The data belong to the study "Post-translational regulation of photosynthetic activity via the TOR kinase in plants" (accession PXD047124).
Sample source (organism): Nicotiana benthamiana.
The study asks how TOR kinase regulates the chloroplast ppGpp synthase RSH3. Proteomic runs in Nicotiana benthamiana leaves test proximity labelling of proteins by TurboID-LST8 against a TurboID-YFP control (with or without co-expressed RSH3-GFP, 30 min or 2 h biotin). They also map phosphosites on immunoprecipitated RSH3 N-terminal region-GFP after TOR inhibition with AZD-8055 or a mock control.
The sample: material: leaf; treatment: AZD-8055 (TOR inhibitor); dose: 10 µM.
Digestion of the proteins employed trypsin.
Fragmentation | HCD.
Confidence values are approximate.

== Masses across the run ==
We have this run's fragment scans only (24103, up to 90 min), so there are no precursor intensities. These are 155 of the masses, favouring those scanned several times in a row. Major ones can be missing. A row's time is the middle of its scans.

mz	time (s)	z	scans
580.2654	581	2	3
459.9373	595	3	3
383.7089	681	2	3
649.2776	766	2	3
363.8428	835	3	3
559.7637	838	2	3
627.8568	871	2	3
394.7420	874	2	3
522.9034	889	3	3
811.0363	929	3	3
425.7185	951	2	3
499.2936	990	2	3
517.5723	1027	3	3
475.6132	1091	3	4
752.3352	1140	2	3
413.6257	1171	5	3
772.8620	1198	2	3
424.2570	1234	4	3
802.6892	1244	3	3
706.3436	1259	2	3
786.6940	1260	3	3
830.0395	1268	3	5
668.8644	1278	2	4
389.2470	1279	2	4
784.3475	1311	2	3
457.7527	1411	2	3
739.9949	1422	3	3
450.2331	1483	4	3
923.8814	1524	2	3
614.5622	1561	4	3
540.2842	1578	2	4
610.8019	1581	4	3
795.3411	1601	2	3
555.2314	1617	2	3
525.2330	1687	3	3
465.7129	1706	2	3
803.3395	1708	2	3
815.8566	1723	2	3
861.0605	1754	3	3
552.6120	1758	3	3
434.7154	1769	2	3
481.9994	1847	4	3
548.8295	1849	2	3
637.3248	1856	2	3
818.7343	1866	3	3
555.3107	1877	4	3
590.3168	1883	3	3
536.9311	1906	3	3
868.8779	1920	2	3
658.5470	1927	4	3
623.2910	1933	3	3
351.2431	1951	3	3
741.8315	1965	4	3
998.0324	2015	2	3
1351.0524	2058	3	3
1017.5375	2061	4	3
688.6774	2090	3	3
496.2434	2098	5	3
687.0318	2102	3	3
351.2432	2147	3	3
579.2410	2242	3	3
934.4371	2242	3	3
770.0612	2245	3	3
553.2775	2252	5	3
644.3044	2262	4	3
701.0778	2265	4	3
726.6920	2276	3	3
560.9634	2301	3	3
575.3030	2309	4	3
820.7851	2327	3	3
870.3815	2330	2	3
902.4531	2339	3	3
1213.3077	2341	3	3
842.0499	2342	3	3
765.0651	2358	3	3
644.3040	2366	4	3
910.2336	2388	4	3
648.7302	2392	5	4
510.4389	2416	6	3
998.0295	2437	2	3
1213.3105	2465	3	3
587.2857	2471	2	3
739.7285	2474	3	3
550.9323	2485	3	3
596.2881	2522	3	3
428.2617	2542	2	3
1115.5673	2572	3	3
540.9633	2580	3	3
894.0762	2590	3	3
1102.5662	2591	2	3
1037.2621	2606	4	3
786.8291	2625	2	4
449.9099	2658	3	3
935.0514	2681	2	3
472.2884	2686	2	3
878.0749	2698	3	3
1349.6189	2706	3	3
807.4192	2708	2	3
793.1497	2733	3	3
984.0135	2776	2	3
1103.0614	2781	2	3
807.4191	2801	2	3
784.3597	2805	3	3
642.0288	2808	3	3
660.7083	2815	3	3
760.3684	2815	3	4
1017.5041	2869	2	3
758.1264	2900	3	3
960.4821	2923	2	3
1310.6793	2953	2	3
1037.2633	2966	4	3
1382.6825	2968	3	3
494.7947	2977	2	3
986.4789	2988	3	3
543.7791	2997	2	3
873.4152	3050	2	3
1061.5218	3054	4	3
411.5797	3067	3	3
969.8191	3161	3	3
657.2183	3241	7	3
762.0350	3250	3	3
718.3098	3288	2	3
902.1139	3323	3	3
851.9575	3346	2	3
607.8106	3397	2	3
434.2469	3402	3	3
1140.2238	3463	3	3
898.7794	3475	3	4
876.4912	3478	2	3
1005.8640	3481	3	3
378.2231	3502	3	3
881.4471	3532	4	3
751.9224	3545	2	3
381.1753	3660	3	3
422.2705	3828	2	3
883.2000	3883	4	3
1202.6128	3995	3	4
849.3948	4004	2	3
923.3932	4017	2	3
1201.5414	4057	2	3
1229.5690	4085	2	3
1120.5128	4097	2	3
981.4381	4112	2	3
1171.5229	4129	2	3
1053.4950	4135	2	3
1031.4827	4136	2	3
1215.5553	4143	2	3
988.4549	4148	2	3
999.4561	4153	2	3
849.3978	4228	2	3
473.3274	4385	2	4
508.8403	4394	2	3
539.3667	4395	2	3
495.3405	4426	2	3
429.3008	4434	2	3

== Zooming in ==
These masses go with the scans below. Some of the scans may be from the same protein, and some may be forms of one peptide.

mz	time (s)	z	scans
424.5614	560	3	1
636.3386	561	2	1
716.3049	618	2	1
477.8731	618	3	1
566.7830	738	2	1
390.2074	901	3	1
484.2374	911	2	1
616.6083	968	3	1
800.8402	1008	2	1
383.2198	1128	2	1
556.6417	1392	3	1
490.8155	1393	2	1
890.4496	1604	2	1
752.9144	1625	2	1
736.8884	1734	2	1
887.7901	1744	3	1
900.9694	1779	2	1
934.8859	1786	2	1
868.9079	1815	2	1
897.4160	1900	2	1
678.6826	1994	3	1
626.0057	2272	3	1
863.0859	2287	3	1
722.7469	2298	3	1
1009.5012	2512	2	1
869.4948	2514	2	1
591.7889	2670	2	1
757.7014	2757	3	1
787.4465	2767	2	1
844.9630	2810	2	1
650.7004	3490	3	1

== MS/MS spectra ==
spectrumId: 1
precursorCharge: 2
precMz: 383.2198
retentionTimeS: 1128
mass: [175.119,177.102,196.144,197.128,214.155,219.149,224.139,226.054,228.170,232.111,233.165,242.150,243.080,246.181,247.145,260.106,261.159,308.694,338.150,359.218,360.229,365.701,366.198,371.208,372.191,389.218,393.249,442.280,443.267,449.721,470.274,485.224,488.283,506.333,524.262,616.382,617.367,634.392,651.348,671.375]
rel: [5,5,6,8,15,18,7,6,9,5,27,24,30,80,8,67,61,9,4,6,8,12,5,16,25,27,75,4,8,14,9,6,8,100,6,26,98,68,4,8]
Labelled peaks: 246.181 is y2 | 506.333 is y4 | 634.392 is y6 | 260.106 is b3 | 228.170 is y2-H2O | 617.367 is y6-NH3 | 232.111 is a3 | 233.165 is FL-CO internal | 261.159 is FL internal | 360.229 is FLV internal | 389.218 is AGFL internal
Rank 1: MAGFLVK
Match probability: 60%

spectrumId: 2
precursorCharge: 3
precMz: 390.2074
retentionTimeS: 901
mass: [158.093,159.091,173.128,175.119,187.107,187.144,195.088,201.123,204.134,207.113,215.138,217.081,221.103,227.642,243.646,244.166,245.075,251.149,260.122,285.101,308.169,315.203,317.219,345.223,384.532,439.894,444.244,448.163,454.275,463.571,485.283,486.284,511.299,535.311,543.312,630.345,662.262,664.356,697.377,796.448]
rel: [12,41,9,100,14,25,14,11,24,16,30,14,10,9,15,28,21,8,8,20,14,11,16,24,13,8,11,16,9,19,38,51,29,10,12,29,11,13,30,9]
Labelled peaks: 204.134 is y2 | 317.219 is y3 | 454.275 is y4 | 227.642 is y4^2 | 511.299 is y5 | 697.377 is y6 | 796.448 is y7 | 187.107 is y2-NH3 | 384.532 is precursor-NH3^3 | 308.169 is GHL internal | 159.091 is W immonium
Rank 1: KDEVWGHLGK
Match probability: 99%

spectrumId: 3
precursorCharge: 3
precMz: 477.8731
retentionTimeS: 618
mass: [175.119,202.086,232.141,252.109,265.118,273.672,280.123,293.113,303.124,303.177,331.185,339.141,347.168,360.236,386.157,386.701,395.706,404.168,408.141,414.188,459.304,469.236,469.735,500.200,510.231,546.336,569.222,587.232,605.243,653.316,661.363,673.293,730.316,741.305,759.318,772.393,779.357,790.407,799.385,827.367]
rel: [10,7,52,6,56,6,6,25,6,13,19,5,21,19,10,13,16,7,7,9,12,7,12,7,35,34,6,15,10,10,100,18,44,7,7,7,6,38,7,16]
Labelled peaks: 175.119 is y1 | 232.141 is y2 | 347.168 is y3 | 510.231 is y4 | 673.293 is y5 | 730.316 is y6 | 827.367 is y7 | 414.188 is y7^2 | 404.168 is b3 | 605.243 is b5 | 303.124 is b5^2 | 759.318 is b7 | 386.157 is b3-H2O | 500.200 is b4-H2O | 587.232 is b5-H2O | 741.305 is b7-H2O | 339.141 is HNS internal
Rank 1: EHHNSPGYYDGR
Match probability: 75%

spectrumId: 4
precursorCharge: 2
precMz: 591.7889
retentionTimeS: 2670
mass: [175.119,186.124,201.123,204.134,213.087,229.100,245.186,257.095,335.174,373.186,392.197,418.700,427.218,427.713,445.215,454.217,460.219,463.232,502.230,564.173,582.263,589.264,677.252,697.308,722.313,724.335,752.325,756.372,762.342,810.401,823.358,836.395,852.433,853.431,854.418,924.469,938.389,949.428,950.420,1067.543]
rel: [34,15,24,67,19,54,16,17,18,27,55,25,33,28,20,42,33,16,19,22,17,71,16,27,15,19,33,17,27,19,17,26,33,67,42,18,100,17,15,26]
Labelled peaks: 245.186 is y2 | 460.219 is b4 | 589.264 is b5 | 752.325 is b6 | 823.358 is b7 | 938.389 is b8 | 724.335 is a6 | 373.186 is PFQ internal | 502.230 is PFQE internal
Rank 1: SPFQEYADIL
Match probability: 99%

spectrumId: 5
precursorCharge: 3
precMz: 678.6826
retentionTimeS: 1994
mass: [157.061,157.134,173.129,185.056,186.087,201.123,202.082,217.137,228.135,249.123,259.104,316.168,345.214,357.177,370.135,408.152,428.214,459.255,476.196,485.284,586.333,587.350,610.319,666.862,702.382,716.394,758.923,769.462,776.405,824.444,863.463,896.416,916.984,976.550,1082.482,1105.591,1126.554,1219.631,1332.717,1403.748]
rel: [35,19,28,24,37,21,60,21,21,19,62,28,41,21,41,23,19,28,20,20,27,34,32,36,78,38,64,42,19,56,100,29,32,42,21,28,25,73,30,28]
Labelled peaks: 345.214 is y3 | 459.255 is y4 | 587.350 is y5 | 716.394 is y6 | 863.463 is y7 | 976.550 is y8 | 1105.591 is y9 | 1219.631 is y10 | 610.319 is y10^2 | 1332.717 is y11 | 666.862 is y11^2 | 1403.748 is y12 | 702.382 is y12^2 | 758.923 is y13^2 | 824.444 is y14^2 | 916.984 is y16^2 | 202.082 is b2 | 259.104 is b3 | 185.056 is b2-NH3 | 370.135 is b4-NH3 | 186.087 is GQ internal | 228.135 is IN internal | 316.168 is MLA internal | 357.177 is INE internal | 428.214 is AINE internal
Rank 1: SNGQMLAINEIFEKNPTK
Match probability: 99%

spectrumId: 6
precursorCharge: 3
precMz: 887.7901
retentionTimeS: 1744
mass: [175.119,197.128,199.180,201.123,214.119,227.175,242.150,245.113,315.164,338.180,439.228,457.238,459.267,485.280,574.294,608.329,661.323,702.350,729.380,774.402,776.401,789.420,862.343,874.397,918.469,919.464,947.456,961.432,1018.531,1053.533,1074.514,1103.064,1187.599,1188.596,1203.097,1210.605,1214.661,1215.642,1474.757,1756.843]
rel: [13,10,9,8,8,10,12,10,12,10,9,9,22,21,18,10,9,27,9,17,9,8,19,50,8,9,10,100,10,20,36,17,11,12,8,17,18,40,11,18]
Labelled peaks: 175.119 is y1 | 459.267 is y4 | 574.294 is y5 | 702.350 is y6 | 874.397 is y8 | 961.432 is y9 | 1074.514 is y10 | 1187.599 is y11 | 1756.843 is y16 | 947.456 is y17^2 | 1053.533 is y19^2 | 1103.064 is y20^2 | 1210.605 is y22^2 | 242.150 is b3 | 457.238 is b5 | 1474.757 is b14 | 338.180 is b4-H2O | 439.228 is b5-H2O | 199.180 is LI-CO internal | 201.123 is TV internal | 214.119 is VN internal | 227.175 is LI internal | 315.164 is VNT internal | 1188.596 is y11 iso1
Rank 1: AAVNTVVLHPNQTELISGDQN[+0.9840]GNIR
Match probability: 98%

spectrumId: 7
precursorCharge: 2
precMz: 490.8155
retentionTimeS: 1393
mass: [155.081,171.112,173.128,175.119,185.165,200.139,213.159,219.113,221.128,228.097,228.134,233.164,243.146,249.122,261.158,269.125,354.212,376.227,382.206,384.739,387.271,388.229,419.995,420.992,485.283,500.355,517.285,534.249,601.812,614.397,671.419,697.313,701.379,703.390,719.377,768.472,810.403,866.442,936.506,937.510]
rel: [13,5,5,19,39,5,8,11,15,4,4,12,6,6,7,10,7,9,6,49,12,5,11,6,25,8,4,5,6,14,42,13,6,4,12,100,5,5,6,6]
Labelled peaks: 175.119 is y1 | 387.271 is y3 | 500.355 is y4 | 614.397 is y5 | 671.419 is y6 | 768.472 is y7 | 384.739 is y7^2 | 213.159 is b2 | 376.227 is y7-NH3^2 | 185.165 is a2 | 155.081 is PG internal | 200.139 is NI-CO internal | 228.134 is NI internal | 269.125 is PGN internal | 382.206 is IPGN internal
Rank 1: VIPGNIIVR
Match probability: 99%

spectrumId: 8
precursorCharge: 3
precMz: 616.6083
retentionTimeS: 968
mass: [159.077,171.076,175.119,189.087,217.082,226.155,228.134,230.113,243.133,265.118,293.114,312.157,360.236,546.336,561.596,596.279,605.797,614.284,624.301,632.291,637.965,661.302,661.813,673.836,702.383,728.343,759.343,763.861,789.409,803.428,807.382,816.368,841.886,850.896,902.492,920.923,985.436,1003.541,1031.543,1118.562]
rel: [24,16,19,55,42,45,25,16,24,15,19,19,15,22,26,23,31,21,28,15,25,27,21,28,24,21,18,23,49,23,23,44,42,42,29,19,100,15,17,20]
Labelled peaks: 175.119 is y1 | 596.279 is y6 | 759.343 is y7 | 985.436 is y9 | 605.797 is y11^2 | 816.368 is y14^2 | 217.082 is b2 | 189.087 is a2
Rank 1: SEYEEPKPEYGSGYGR
Match probability: 90%

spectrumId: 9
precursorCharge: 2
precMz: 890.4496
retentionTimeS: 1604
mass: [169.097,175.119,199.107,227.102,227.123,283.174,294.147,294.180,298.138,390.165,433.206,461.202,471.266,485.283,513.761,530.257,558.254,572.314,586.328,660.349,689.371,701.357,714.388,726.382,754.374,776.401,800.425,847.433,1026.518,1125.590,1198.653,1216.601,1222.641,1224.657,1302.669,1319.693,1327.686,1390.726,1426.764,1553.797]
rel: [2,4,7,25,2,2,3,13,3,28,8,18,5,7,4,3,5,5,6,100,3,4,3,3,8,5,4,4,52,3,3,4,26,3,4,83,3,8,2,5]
Labelled peaks: 175.119 is y1 | 471.266 is y4 | 572.314 is y5 | 701.357 is y6 | 800.425 is y7 | 1026.518 is y9 | 513.761 is y9^2 | 1125.590 is y10 | 1222.641 is y11 | 1319.693 is y12 | 660.349 is y12^2 | 1390.726 is y13 | 1553.797 is y14 | 227.102 is b2 | 390.165 is b3 | 461.202 is b4 | 558.254 is b5 | 754.374 is b7 | 1302.669 is y12-NH3 | 199.107 is a2 | 433.206 is a4 | 530.257 is a5 | 726.382 is a7 | 169.097 is AP internal | 294.180 is PPV internal
Rank 1: PEYAPPVPEVETPAQR
Match probability: 99%

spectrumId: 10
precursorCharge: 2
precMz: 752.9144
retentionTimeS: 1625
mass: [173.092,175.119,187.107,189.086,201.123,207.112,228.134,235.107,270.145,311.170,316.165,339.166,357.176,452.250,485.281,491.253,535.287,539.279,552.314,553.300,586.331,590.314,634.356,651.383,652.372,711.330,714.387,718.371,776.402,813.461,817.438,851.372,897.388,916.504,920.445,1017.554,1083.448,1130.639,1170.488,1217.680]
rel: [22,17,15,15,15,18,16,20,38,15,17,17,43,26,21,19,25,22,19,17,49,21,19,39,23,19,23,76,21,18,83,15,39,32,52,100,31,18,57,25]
Labelled peaks: 590.314 is y6 | 718.371 is y8 | 817.438 is y9 | 916.504 is y10 | 1017.554 is y11 | 1130.639 is y12 | 1217.680 is y13 | 189.086 is b2 | 201.123 is y2-NH3 | 270.145 is b3-H2O | 357.176 is b4-H2O | 187.107 is VS internal | 228.134 is VGA internal
Rank 1: STVSITVVGASGDLAK
Match probability: 99%

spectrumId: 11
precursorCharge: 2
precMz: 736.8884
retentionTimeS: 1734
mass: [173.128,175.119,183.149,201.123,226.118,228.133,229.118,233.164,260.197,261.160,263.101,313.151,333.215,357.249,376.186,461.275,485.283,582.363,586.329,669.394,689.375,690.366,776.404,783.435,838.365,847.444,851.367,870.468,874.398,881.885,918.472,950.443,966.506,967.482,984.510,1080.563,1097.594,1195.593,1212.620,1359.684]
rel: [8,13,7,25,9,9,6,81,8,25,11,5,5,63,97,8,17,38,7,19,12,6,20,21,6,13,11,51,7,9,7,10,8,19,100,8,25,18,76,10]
Labelled peaks: 260.197 is y2 | 357.249 is y3 | 582.363 is y5 | 669.394 is y6 | 783.435 is y7 | 870.468 is y8 | 984.510 is y9 | 1097.594 is y10 | 1212.620 is y11 | 1359.684 is y12 | 261.160 is b2 | 376.186 is b3 | 966.506 is y9-H2O | 967.482 is y9-NH3 | 1080.563 is y10-NH3 | 874.398 is b8-NH3 | 233.164 is a2 | 201.123 is DI-CO internal | 226.118 is PQ internal | 228.133 is IN internal | 229.118 is DI internal | 263.101 is FD internal | 313.151 is SPQ internal
Rank 1: LFDINSNSPQPLK
Match probability: 99%

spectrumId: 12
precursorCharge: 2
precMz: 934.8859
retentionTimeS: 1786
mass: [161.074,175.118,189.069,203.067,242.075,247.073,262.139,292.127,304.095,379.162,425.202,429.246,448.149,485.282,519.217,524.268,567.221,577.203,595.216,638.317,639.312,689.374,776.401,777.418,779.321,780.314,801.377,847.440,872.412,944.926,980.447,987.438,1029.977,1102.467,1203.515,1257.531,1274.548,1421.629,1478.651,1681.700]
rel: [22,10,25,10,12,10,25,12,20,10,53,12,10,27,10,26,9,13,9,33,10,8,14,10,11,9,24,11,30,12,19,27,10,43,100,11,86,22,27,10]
Labelled peaks: 262.139 is y2 | 425.202 is y3 | 524.268 is y4 | 638.317 is y5 | 801.377 is y6 | 872.412 is y7 | 987.438 is y8 | 1102.467 is y9 | 1203.515 is y10 | 1274.548 is y11 | 1421.629 is y12 | 1478.651 is y13 | 189.069 is b2 | 304.095 is b3 | 448.149 is b5 | 595.216 is b6 | 1257.531 is y11-NH3 | 577.203 is b6-H2O | 161.074 is a2 | 567.221 is a6 | 203.067 is DS internal | 247.073 is MD internal | 292.127 is SGF internal
Rank 1: GMDSGFATDDAYNVYDK
Match probability: 99%

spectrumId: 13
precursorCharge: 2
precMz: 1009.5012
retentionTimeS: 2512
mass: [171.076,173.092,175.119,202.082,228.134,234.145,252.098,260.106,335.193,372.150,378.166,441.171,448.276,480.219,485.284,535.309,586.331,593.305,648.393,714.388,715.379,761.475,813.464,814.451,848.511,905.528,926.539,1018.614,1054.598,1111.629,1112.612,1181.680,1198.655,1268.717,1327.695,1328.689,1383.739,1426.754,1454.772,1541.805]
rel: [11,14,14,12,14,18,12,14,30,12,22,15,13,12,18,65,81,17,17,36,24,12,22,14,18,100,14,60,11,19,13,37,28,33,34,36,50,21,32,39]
Labelled peaks: 234.145 is y2 | 335.193 is y3 | 448.276 is y4 | 535.309 is y5 | 648.393 is y6 | 761.475 is y7 | 848.511 is y8 | 905.528 is y9 | 1018.614 is y10 | 1181.680 is y11 | 1268.717 is y12 | 1383.739 is y13 | 1454.772 is y14 | 1541.805 is y15 | 171.076 is b2-H2O | 372.150 is b5-H2O | 202.082 is SGG internal
Rank 1: STSGGSSADSYIGSLISLTSK
Match probability: 99%

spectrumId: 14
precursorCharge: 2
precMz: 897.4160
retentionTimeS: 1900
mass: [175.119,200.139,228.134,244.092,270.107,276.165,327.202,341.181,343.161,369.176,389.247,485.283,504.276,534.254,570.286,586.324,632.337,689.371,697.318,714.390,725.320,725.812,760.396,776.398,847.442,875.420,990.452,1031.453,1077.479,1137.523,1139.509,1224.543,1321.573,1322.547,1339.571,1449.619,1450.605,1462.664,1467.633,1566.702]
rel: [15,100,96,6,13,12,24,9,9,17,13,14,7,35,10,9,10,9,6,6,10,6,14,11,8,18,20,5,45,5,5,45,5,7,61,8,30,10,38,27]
Labelled peaks: 175.119 is y1 | 276.165 is y2 | 389.247 is y3 | 504.276 is y4 | 632.337 is y5 | 760.396 is y6 | 875.420 is y7 | 990.452 is y8 | 1077.479 is y9 | 1224.543 is y10 | 1339.571 is y11 | 1467.633 is y12 | 1566.702 is y13 | 228.134 is b2 | 327.202 is b3 | 570.286 is b5 | 1321.573 is y11-H2O | 1322.547 is y11-NH3 | 1449.619 is y12-H2O | 1450.605 is y12-NH3 | 725.320 is y12-H2O^2 | 725.812 is y12-NH3^2 | 200.139 is a2 | 244.092 is QD internal | 343.161 is VQD internal
Rank 1: [+57.0215]-GLVQDFSDDQQDITR
Match probability: 70%

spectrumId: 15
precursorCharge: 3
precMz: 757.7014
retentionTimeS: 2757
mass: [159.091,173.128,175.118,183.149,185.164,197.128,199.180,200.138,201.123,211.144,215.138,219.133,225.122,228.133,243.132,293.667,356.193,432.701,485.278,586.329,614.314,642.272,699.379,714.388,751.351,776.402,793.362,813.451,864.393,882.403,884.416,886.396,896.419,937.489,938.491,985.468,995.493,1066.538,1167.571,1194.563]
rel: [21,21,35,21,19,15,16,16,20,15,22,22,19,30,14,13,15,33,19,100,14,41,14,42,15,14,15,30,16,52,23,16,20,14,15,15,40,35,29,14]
Labelled peaks: 219.133 is y2 | 882.403 is b8 | 995.493 is b9 | 1066.538 is b10 | 1167.571 is b11 | 201.123 is y2-H2O | 793.362 is b7-H2O | 864.393 is b8-H2O | 432.701 is b8-H2O^2 | 896.419 is b17-NH3^2 | 642.272 is PIDNSD internal | 159.091 is W immonium
Rank 1: AHTDWVTAIATPIDNSDMIVT
Match probability: 90%

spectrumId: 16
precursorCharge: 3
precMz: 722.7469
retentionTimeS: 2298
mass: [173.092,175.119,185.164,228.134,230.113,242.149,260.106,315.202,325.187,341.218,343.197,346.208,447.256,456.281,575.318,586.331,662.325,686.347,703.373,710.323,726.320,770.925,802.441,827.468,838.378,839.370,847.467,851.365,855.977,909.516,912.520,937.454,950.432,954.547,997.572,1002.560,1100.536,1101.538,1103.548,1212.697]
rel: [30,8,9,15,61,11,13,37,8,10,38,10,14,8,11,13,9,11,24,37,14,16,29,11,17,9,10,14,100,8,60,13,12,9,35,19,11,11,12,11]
Labelled peaks: 346.208 is y3 | 447.256 is y4 | 575.318 is y5 | 703.373 is y6 | 802.441 is y7 | 1002.560 is y9 | 1212.697 is y11 | 770.925 is y14^2 | 827.468 is y15^2 | 855.977 is y16^2 | 912.520 is y17^2 | 997.572 is y19^2 | 173.092 is b2 | 230.113 is b3 | 343.197 is b4 | 456.281 is b5 | 686.347 is y6-NH3 | 847.467 is y16-NH3^2 | 325.187 is b4-H2O | 315.202 is a4 | 228.134 is VQ internal | 242.149 is AGL internal | 341.218 is IVQ internal
Rank 1: TAGLIGLGRDPLSIVQQTAQK
Match probability: 99%

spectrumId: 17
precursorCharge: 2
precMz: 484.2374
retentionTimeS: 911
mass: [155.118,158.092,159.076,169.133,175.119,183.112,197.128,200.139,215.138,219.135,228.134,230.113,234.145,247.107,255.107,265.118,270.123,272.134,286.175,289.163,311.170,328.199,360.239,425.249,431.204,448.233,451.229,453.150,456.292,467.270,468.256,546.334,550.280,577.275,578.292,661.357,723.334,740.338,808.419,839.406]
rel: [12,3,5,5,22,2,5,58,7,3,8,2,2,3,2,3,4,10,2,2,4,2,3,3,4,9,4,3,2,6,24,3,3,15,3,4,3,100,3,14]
Labelled peaks: 175.119 is y1 | 448.233 is y3 | 577.275 is y4 | 740.338 is y5 | 228.134 is b3 | 158.092 is y1-NH3 | 431.204 is y3-NH3 | 200.139 is a3
Rank 1: GIGYEIC[+57.0215]R
Match probability: 90%

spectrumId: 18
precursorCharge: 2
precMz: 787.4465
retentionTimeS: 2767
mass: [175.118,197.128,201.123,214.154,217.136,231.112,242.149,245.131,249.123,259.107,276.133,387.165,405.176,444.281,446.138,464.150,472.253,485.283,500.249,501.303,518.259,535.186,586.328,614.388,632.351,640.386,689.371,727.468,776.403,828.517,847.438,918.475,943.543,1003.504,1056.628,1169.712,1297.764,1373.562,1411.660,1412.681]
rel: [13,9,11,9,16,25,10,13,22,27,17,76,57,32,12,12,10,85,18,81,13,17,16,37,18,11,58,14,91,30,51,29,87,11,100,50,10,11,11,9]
Labelled peaks: 444.281 is y4 | 501.303 is y5 | 614.388 is y6 | 727.468 is y7 | 828.517 is y8 | 943.543 is y9 | 1056.628 is y10 | 1169.712 is y11 | 1297.764 is y12 | 405.176 is b3 | 518.259 is b4 | 640.386 is y12-H2O^2 | 259.107 is b2-H2O | 387.165 is b3-H2O | 500.249 is b4-H2O | 249.123 is a2 | 201.123 is SL internal | 214.154 is QI-CO internal | 242.149 is QI internal | 276.133 is FQ internal
Rank 1: EFQIIDTLIGPSLK
Match probability: 99%

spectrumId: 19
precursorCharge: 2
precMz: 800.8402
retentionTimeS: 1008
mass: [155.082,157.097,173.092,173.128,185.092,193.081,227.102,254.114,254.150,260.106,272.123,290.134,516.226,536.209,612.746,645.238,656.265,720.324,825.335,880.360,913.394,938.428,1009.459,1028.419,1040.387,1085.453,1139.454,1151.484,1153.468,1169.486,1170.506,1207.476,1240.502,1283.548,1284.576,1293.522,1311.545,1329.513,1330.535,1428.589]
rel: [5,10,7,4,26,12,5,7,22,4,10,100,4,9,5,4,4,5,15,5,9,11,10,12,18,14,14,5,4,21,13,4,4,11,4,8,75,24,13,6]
Labelled peaks: 193.081 is y2 | 290.134 is y3 | 516.226 is y5 | 825.335 is y8 | 938.428 is y9 | 1009.459 is y10 | 1169.486 is y11 | 1329.513 is y12 | 1428.589 is y13 | 173.092 is b2 | 913.394 is b8 | 1028.419 is b9 | 1085.453 is b10 | 1311.545 is b12 | 656.265 is b12^2 | 272.123 is y3-H2O | 1151.484 is y11-H2O | 155.082 is b2-H2O | 254.150 is b3-H2O | 645.238 is b6-H2O | 1293.522 is b12-H2O | 1283.548 is a12 | 157.097 is PS-CO internal | 185.092 is PS internal | 227.102 is PE internal | 260.106 is VC[+57.0215] internal
Rank 1: ATVC[+57.0215]C[+57.0215]ALHDGPEPSS
Match probability: 99%

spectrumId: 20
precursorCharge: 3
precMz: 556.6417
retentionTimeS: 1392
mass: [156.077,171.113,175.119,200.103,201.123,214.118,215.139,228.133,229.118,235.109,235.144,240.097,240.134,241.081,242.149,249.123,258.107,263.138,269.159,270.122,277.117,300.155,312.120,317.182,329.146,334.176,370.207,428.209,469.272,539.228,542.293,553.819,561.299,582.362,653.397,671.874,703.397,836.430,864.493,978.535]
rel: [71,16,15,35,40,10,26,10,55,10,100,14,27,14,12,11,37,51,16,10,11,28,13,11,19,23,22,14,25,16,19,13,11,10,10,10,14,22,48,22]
Labelled peaks: 156.077 is y1 | 269.159 is y2 | 370.207 is y3 | 469.272 is y4 | 235.144 is y4^2 | 582.362 is y5 | 653.397 is y6 | 864.493 is y8 | 978.535 is y9 | 553.819 is y10^2 | 703.397 is y13^2 | 263.138 is b2 | 334.176 is b3 | 171.113 is AV internal | 201.123 is VT internal | 215.139 is TL internal | 229.118 is VE internal | 235.109 is YA internal | 300.155 is AVE internal
Rank 1: VYAVEKNPNAIVTLH
Match probability: 99%

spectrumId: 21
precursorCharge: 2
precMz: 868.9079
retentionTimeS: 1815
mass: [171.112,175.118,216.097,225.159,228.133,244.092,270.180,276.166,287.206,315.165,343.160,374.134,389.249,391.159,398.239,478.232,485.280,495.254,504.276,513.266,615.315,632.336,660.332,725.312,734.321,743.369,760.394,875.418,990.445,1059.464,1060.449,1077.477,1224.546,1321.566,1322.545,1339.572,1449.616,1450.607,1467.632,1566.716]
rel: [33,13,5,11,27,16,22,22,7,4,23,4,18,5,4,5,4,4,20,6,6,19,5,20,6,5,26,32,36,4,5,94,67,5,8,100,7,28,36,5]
Labelled peaks: 175.118 is y1 | 276.166 is y2 | 389.249 is y3 | 504.276 is y4 | 632.336 is y5 | 760.394 is y6 | 875.418 is y7 | 990.445 is y8 | 1077.477 is y9 | 1224.546 is y10 | 1339.572 is y11 | 1467.632 is y12 | 734.321 is y12^2 | 171.112 is b2 | 270.180 is b3 | 398.239 is b4 | 513.266 is b5 | 660.332 is b6 | 743.369 is y6-NH3 | 1059.464 is y9-H2O | 1060.449 is y9-NH3 | 1321.566 is y11-H2O | 1322.545 is y11-NH3 | 1449.616 is y12-H2O | 1450.607 is y12-NH3 | 725.312 is y12-H2O^2 | 495.254 is b5-H2O | 216.097 is QD-CO internal | 228.133 is VQ internal | 244.092 is QD internal | 343.160 is VQD internal | 391.159 is QDF internal
Rank 1: GLVQDFSDDQQDITR
Match probability: 99%

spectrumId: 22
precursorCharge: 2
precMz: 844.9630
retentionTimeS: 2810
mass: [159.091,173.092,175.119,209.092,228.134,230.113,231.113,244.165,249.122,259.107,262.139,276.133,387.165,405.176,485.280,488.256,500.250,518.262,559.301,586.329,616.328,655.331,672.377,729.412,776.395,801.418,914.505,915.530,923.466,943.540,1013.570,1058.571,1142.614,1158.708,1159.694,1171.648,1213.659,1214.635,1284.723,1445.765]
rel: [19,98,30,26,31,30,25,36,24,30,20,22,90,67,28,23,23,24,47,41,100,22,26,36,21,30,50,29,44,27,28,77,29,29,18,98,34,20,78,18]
Compared with scan 18, the neutral mass is about 115.03 Da heavier. Recurring here: scan 18's b3 and b4. Shifted by that mass: that scan's y4 to 559.301 (y5 here), y5 to 616.328 (y6 here), y6 to 729.412 (y7 here), y8 to 943.540 (y9 here), y9 to 1058.571 (y10 here).
Labelled peaks: 262.139 is y2 | 559.301 is y5 | 616.328 is y6 | 729.412 is y7 | 943.540 is y9 | 1058.571 is y10 | 1171.648 is y11 | 586.329 is y11^2 | 1284.723 is y12 | 405.176 is b3 | 518.262 is b4 | 259.107 is b2-H2O | 387.165 is b3-H2O | 500.250 is b4-H2O | 249.122 is a2 | 276.133 is FQ internal
Rank 1: EFQIIDTLIGPSLKD
Match probability: 99%

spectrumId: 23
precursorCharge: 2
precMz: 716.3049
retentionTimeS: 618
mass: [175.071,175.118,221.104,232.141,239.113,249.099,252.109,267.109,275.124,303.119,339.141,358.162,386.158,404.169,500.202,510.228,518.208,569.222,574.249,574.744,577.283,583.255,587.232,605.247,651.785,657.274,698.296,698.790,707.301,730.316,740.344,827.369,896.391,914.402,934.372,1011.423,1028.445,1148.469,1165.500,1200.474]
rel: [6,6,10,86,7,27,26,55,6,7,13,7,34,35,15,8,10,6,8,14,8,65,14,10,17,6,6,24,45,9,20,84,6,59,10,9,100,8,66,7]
Labelled peaks: 175.118 is y1 | 232.141 is y2 | 510.228 is y4 | 730.316 is y6 | 827.369 is y7 | 914.402 is y8 | 1028.445 is y9 | 1165.500 is y10 | 583.255 is y10^2 | 651.785 is y11^2 | 267.109 is b2 | 404.169 is b3 | 518.208 is b4 | 605.247 is b5 | 1200.474 is b10 | 896.391 is y8-H2O | 1011.423 is y9-NH3 | 1148.469 is y10-NH3 | 574.249 is y10-H2O^2 | 574.744 is y10-NH3^2 | 249.099 is b2-H2O | 386.158 is b3-H2O | 500.202 is b4-H2O | 587.232 is b5-H2O | 239.113 is a2 | 707.301 is precursor-H2O^2 | 252.109 is HN internal | 275.124 is HH internal | 339.141 is HNS internal
Rank 1: EHHNSPGYYDGR
Match probability: 75%

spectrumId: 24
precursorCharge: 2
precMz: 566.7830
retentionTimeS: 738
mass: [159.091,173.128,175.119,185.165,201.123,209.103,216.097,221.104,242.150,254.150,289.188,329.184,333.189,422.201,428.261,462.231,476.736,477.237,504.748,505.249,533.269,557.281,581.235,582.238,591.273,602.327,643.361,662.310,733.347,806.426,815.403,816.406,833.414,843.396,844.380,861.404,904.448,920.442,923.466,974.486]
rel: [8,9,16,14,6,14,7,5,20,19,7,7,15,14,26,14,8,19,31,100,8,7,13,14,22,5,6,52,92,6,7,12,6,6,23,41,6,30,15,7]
Labelled peaks: 175.119 is y1 | 333.189 is y3 | 462.231 is y4 | 591.273 is y5 | 662.310 is y6 | 733.347 is y7 | 861.404 is y8 | 974.486 is y9 | 843.396 is y8-H2O | 844.380 is y8-NH3 | 422.201 is y8-H2O^2 | 254.150 is b3-H2O | 173.128 is SL-CO internal | 201.123 is SL internal | 242.150 is LQ internal | 329.184 is SLQ internal
Rank 1: ASLQAAEETGR
Match probability: 99%

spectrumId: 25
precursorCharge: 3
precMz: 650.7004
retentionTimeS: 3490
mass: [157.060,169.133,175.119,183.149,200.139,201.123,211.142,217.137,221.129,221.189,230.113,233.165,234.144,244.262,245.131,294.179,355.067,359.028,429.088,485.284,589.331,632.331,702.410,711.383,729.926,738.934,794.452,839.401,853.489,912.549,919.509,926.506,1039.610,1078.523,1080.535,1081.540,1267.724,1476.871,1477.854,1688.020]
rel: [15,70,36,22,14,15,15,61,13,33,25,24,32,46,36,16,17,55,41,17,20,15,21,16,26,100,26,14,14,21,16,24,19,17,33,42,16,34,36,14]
Labelled peaks: 234.144 is y2 | 926.506 is y7 | 1039.610 is y8 | 1476.871 is y12 | 738.934 is y12^2 | 853.489 is y14^2 | 245.131 is b2 | 794.452 is b13^2 | 729.926 is y12-H2O^2 | 217.137 is a2
Rank 1: IMTQPINLIFRFLQ[+0.9840]SK
Match probability: 75%

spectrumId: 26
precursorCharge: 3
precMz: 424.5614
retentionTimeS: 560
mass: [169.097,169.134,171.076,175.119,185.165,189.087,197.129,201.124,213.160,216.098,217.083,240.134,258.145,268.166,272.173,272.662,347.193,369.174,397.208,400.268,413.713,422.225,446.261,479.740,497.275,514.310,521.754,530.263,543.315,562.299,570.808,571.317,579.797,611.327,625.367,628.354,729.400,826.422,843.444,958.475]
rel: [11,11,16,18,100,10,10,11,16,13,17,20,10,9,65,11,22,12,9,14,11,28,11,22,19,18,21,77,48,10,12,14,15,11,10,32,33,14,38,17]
Labelled peaks: 175.119 is y1 | 272.173 is y2 | 400.268 is y3 | 514.310 is y4 | 628.354 is y5 | 729.400 is y6 | 843.444 is y7 | 422.225 is y7^2 | 958.475 is y8 | 479.740 is y8^2 | 530.263 is y9^2 | 579.797 is y10^2 | 213.160 is b2 | 611.327 is y5-NH3 | 826.422 is y7-NH3 | 413.713 is y7-NH3^2 | 521.754 is y9-NH3^2 | 185.165 is a2 | 189.087 is TD-CO internal | 201.124 is VT internal | 216.098 is NT internal | 217.083 is TD internal
Rank 1: LVTDNTNNKPR
Match probability: 99%
Looks chimeric with: KPAAEKTPVAEK/3 at m/z 423.58, with 347.193 is y3 | 446.261 is y4 | 497.275 is b5 | 543.315 is y5 | 625.367 is b6

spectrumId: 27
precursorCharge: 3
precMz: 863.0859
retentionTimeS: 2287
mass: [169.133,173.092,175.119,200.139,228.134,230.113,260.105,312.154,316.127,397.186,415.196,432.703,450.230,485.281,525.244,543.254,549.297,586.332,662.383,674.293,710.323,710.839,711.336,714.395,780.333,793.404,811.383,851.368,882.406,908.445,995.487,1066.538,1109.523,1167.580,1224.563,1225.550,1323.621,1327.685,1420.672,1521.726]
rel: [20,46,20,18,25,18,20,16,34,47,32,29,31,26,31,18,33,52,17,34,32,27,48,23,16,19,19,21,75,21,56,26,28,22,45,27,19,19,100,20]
Labelled peaks: 175.119 is y1 | 450.230 is y4 | 549.297 is y5 | 662.383 is y6 | 908.445 is y8 | 1109.523 is y10 | 1224.563 is y11 | 1323.621 is y12 | 1420.672 is y13 | 710.839 is y13^2 | 1521.726 is y14 | 710.323 is b6 | 811.383 is b7 | 882.406 is b8 | 995.487 is b9 | 1066.538 is b10 | 1167.580 is b11 | 397.186 is b7-H2O^2 | 432.703 is b8-H2O^2 | 173.092 is TA internal | 312.154 is PVD internal
Rank 1: AHTDWVTAIATPVDNSDMIVTSSR
Match probability: 99%

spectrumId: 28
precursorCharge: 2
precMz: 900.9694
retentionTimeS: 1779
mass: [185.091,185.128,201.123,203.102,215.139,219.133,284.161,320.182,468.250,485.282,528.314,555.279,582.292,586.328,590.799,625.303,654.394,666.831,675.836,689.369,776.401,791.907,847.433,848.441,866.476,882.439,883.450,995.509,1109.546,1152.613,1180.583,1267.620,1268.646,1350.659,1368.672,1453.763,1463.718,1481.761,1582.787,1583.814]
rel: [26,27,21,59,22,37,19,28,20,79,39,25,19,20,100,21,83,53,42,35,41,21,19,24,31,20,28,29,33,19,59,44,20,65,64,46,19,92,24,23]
Labelled peaks: 219.133 is y2 | 320.182 is y3 | 185.128 is b2 | 654.394 is b6 | 866.476 is b8 | 995.509 is b9 | 1109.546 is b10 | 555.279 is b10^2 | 1180.583 is b11 | 590.799 is b11^2 | 1267.620 is b12 | 1368.672 is b13 | 1481.761 is b14 | 1582.787 is b15 | 791.907 is b15^2 | 201.123 is y2-H2O | 582.292 is b11-NH3^2 | 625.303 is b12-H2O^2 | 1350.659 is b13-H2O | 675.836 is b13-H2O^2 | 1453.763 is a14 | 185.091 is TT-H2O internal | 203.102 is TT internal | 215.139 is TI internal
Rank 1: ALVDRVPDENASTITTV
Match probability: 99%

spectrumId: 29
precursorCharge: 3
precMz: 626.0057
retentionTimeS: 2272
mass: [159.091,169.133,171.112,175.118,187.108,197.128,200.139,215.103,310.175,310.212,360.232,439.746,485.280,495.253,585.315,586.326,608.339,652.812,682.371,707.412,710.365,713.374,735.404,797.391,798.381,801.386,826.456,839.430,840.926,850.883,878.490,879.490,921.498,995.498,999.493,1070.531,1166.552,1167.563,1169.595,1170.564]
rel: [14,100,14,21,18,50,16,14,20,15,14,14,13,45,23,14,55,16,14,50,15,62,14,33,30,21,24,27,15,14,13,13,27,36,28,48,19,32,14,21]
Labelled peaks: 310.175 is y2 | 495.253 is y4 | 608.339 is y5 | 707.412 is y6 | 921.498 is y8 | 585.315 is b5 | 713.374 is b6 | 826.456 is b7 | 1070.531 is b9 | 1169.595 is b10 | 682.371 is b12-H2O^2
Rank 1: SMRPLQLEDVVLGQYK
Match probability: 99%

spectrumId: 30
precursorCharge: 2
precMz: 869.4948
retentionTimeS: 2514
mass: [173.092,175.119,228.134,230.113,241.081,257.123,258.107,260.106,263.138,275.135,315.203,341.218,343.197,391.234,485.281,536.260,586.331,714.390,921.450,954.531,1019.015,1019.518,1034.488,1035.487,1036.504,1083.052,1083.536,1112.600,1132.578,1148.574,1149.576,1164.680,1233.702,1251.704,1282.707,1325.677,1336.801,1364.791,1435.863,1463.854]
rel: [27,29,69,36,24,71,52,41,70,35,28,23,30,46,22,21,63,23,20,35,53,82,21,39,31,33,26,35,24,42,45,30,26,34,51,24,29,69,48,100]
Compared with scan 16, this peptide measures about 428.24 Da lighter. Recurring here: that scan's b2, b3 and b4. Moved by the same mass: scan 16's y6 to 275.135 (y2 here).
Labelled peaks: 275.135 is y2 | 1112.600 is y10 | 1282.707 is y12 | 173.092 is b2 | 230.113 is b3 | 343.197 is b4 | 954.531 is b10 | 1164.680 is b12 | 1251.704 is b13 | 1364.791 is b14 | 1463.854 is b15 | 257.123 is y2-H2O | 258.107 is y2-NH3 | 1233.702 is b13-H2O | 315.203 is a4 | 1336.801 is a14 | 1435.863 is a15 | 228.134 is GLG internal | 341.218 is IVQ internal
Rank 1: TAGLIGLGRDPLSIVQQ
Match probability: 99%

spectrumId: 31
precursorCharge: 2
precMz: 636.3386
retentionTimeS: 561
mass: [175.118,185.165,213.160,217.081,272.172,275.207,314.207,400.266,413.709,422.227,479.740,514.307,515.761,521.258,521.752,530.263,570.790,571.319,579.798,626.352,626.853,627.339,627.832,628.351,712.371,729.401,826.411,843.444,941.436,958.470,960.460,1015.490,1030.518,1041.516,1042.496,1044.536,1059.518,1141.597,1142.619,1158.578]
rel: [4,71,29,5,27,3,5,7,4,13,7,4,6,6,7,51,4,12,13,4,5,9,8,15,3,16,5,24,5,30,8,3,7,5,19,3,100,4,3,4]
Same neutral mass as scan 26, in a different charge state and at about the same time. The peaks in common include scan 26's y5, y6, y7, y7^2, y8, y8^2, y9^2 and y10^2.
Labelled peaks: 175.118 is y1 | 272.172 is y2 | 400.266 is y3 | 514.307 is y4 | 628.351 is y5 | 729.401 is y6 | 843.444 is y7 | 422.227 is y7^2 | 958.470 is y8 | 479.740 is y8^2 | 1059.518 is y9 | 530.263 is y9^2 | 1158.578 is y10 | 579.798 is y10^2 | 213.160 is b2 | 314.207 is b3 | 712.371 is y6-NH3 | 826.411 is y7-NH3 | 413.709 is y7-NH3^2 | 941.436 is y8-NH3 | 1041.516 is y9-H2O | 1042.496 is y9-NH3 | 521.258 is y9-H2O^2 | 521.752 is y9-NH3^2 | 570.790 is y10-H2O^2 | 185.165 is a2 | 627.339 is precursor-H2O^2 | 627.832 is precursor-NH3^2 | 217.081 is TD internal
Rank 1: LVTDNTNNKPR
Match probability: 99%

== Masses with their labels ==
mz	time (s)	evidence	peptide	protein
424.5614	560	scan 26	LVTDNTNNKPR	U1 small nuclear ribonucleoprotein 70 kDa (A0A1U7WWM7)
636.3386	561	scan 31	LVTDNTNNKPR	U1 small nuclear ribonucleoprotein 70 kDa (A0A1U7WWM7)
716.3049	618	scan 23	EHHNSPGYYDGR (uncertain)	-
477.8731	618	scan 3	EHHNSPGYYDGR (uncertain)	-
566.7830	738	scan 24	ASLQAAEETGR	Protein arginine N-methyltransferase (A0A1U7X981)
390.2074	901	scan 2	KDEVWGHLGK	Protein decapping 5 isoform X1 (A0A1U7WQD6)
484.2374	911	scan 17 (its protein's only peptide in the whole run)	GIGYEIC[+57.0215]R	(+)-neomenthol dehydrogenase isoform X1 (A0A1S3X8I3) (rests on one peptide)
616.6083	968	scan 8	SEYEEPKPEYGSGYGR	Uncharacterized protein At5g39570 (A0A1U7X5M6)
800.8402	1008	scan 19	ATVC[+57.0215]C[+57.0215]ALHDGPEPSS	Target of rapamycin complex subunit LST8 (A0A1U7VYJ0)
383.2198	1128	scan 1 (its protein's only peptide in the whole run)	MAGFLVK (uncertain)	Fatty acid amide hydrolase-like (A0A1U7XFJ6), if the peptide is right (rests on one peptide)
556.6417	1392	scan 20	VYAVEKNPNAIVTLH	Protein arginine N-methyltransferase (A0A1U7X981)
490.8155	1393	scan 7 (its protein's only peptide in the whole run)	VIPGNIIVR	54S ribosomal protein L27, mitochondrial-like isoform X1 (A0A1U7XGW6) (rests on one peptide)
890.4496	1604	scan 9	PEYAPPVPEVETPAQR	U1 small nuclear ribonucleoprotein 70 kDa (A0A1U7WWM7)
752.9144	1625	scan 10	STVSITVVGASGDLAK	Glucose-6-phosphate 1-dehydrogenase, chloroplastic (Q43793)
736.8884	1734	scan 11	LFDINSNSPQPLK	Target of rapamycin complex subunit LST8 (A0A1U7VYJ0)
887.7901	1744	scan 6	AAVNTVVLHPNQTELISGDQN[+0.9840]GNIR	Target of rapamycin complex subunit LST8 (A0A1U7VYJ0)
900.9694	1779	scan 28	ALVDRVPDENASTITTV	Protein arginine N-methyltransferase (A0A1U7X981)
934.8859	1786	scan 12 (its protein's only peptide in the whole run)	GMDSGFATDDAYNVYDK	SNW/SKI-interacting protein-like (A0A1U7WE93) (rests on one peptide)
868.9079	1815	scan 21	GLVQDFSDDQQDITR	Ribulose bisphosphate carboxylase/oxygenase activase 1, chloroplastic (Q40460)
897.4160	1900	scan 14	[+57.0215]-GLVQDFSDDQQDITR (uncertain)	Ribulose bisphosphate carboxylase/oxygenase activase 1, chloroplastic (Q40460), if the peptide is right
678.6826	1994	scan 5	SNGQMLAINEIFEKNPTK	60S ribosomal protein L18a (A0A1U7V5H1)
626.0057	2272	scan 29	SMRPLQLEDVVLGQYK	a variant or close relative of Glucose-6-phosphate 1-dehydrogenase, chloroplastic (Q43793)
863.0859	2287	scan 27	AHTDWVTAIATPVDNSDMIVTSSR	a variant or close relative of Guanine nucleotide-binding protein subunit beta-like protein (A0A1U7WN71)
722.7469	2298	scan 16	TAGLIGLGRDPLSIVQQTAQK	Protein ASPARTIC PROTEASE IN GUARD CELL 2-like (A0A1U7X9I0)
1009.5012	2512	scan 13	STSGGSSADSYIGSLISLTSK	a variant or close relative of Protein decapping 5 isoform X1 (A0A1U7WQD6)
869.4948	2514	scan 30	TAGLIGLGRDPLSIVQQ	Protein ASPARTIC PROTEASE IN GUARD CELL 2-like (A0A1U7X9I0)
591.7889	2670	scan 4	SPFQEYADIL	Small ribosomal subunit protein uS5 (A0A1U7Y544)
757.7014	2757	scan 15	AHTDWVTAIATPIDNSDMIVT	Guanine nucleotide-binding protein subunit beta-like protein (A0A1U7WN71)
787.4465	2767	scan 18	EFQIIDTLIGPSLK	Small ribosomal subunit protein uS5 (A0A1U7Y544)
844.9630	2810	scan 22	EFQIIDTLIGPSLKD	Small ribosomal subunit protein uS5 (A0A1U7Y544)
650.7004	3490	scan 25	IMTQPINLIFRFLQ[+0.9840]SK (uncertain)	Small nuclear ribonucleoprotein E (A0A1U7WZB6), if the peptide is right

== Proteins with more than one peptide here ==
- Scans 2 and 13: 2 peptides of Protein decapping 5 isoform X1 (LOC104230931, A0A1U7WQD6, Nicotiana sylvestris) or of its close relatives.
- Scans 4, 18 and 22: 3 peptides of Small ribosomal subunit protein uS5 (LOC104243561, A0A1U7Y544, Nicotiana sylvestris). These scans cover residues 74-88 and 248-257 of its 280 residues.
- Scans 6, 11 and 19: 3 peptides of Target of rapamycin complex subunit LST8 (LOC104218311, A0A1U7VYJ0, Nicotiana sylvestris). These scans cover residues 61-73, 121-145 and 302-316 of its 316 residues.
- Scans 9, 26 and 31: 2 peptides of U1 small nuclear ribonucleoprotein 70 kDa (LOC104228336, A0A1U7WWM7, Nicotiana sylvestris). These scans cover residues 85-100 and 168-178 of its 473 residues.
- Scans 10 and 29: 2 peptides of Glucose-6-phosphate 1-dehydrogenase, chloroplastic (Q43793, Nicotiana tabacum) or of its close relatives.
- Scans 15 and 27: 2 peptides of Guanine nucleotide-binding protein subunit beta-like protein (LOC104225937, A0A1U7WN71, Nicotiana sylvestris) or of its close relatives.
- Scans 16 and 30: 2 peptides of Protein ASPARTIC PROTEASE IN GUARD CELL 2-like (LOC104232155, A0A1U7X9I0, Nicotiana sylvestris). These scans cover residues 293-313 of its 515 residues.
- Scans 20, 24 and 28: 3 peptides of Protein arginine N-methyltransferase (LOC104235380, A0A1U7X981, Nicotiana sylvestris). These scans cover residues 364-380, 394-404 and 408-422 of its 656 residues.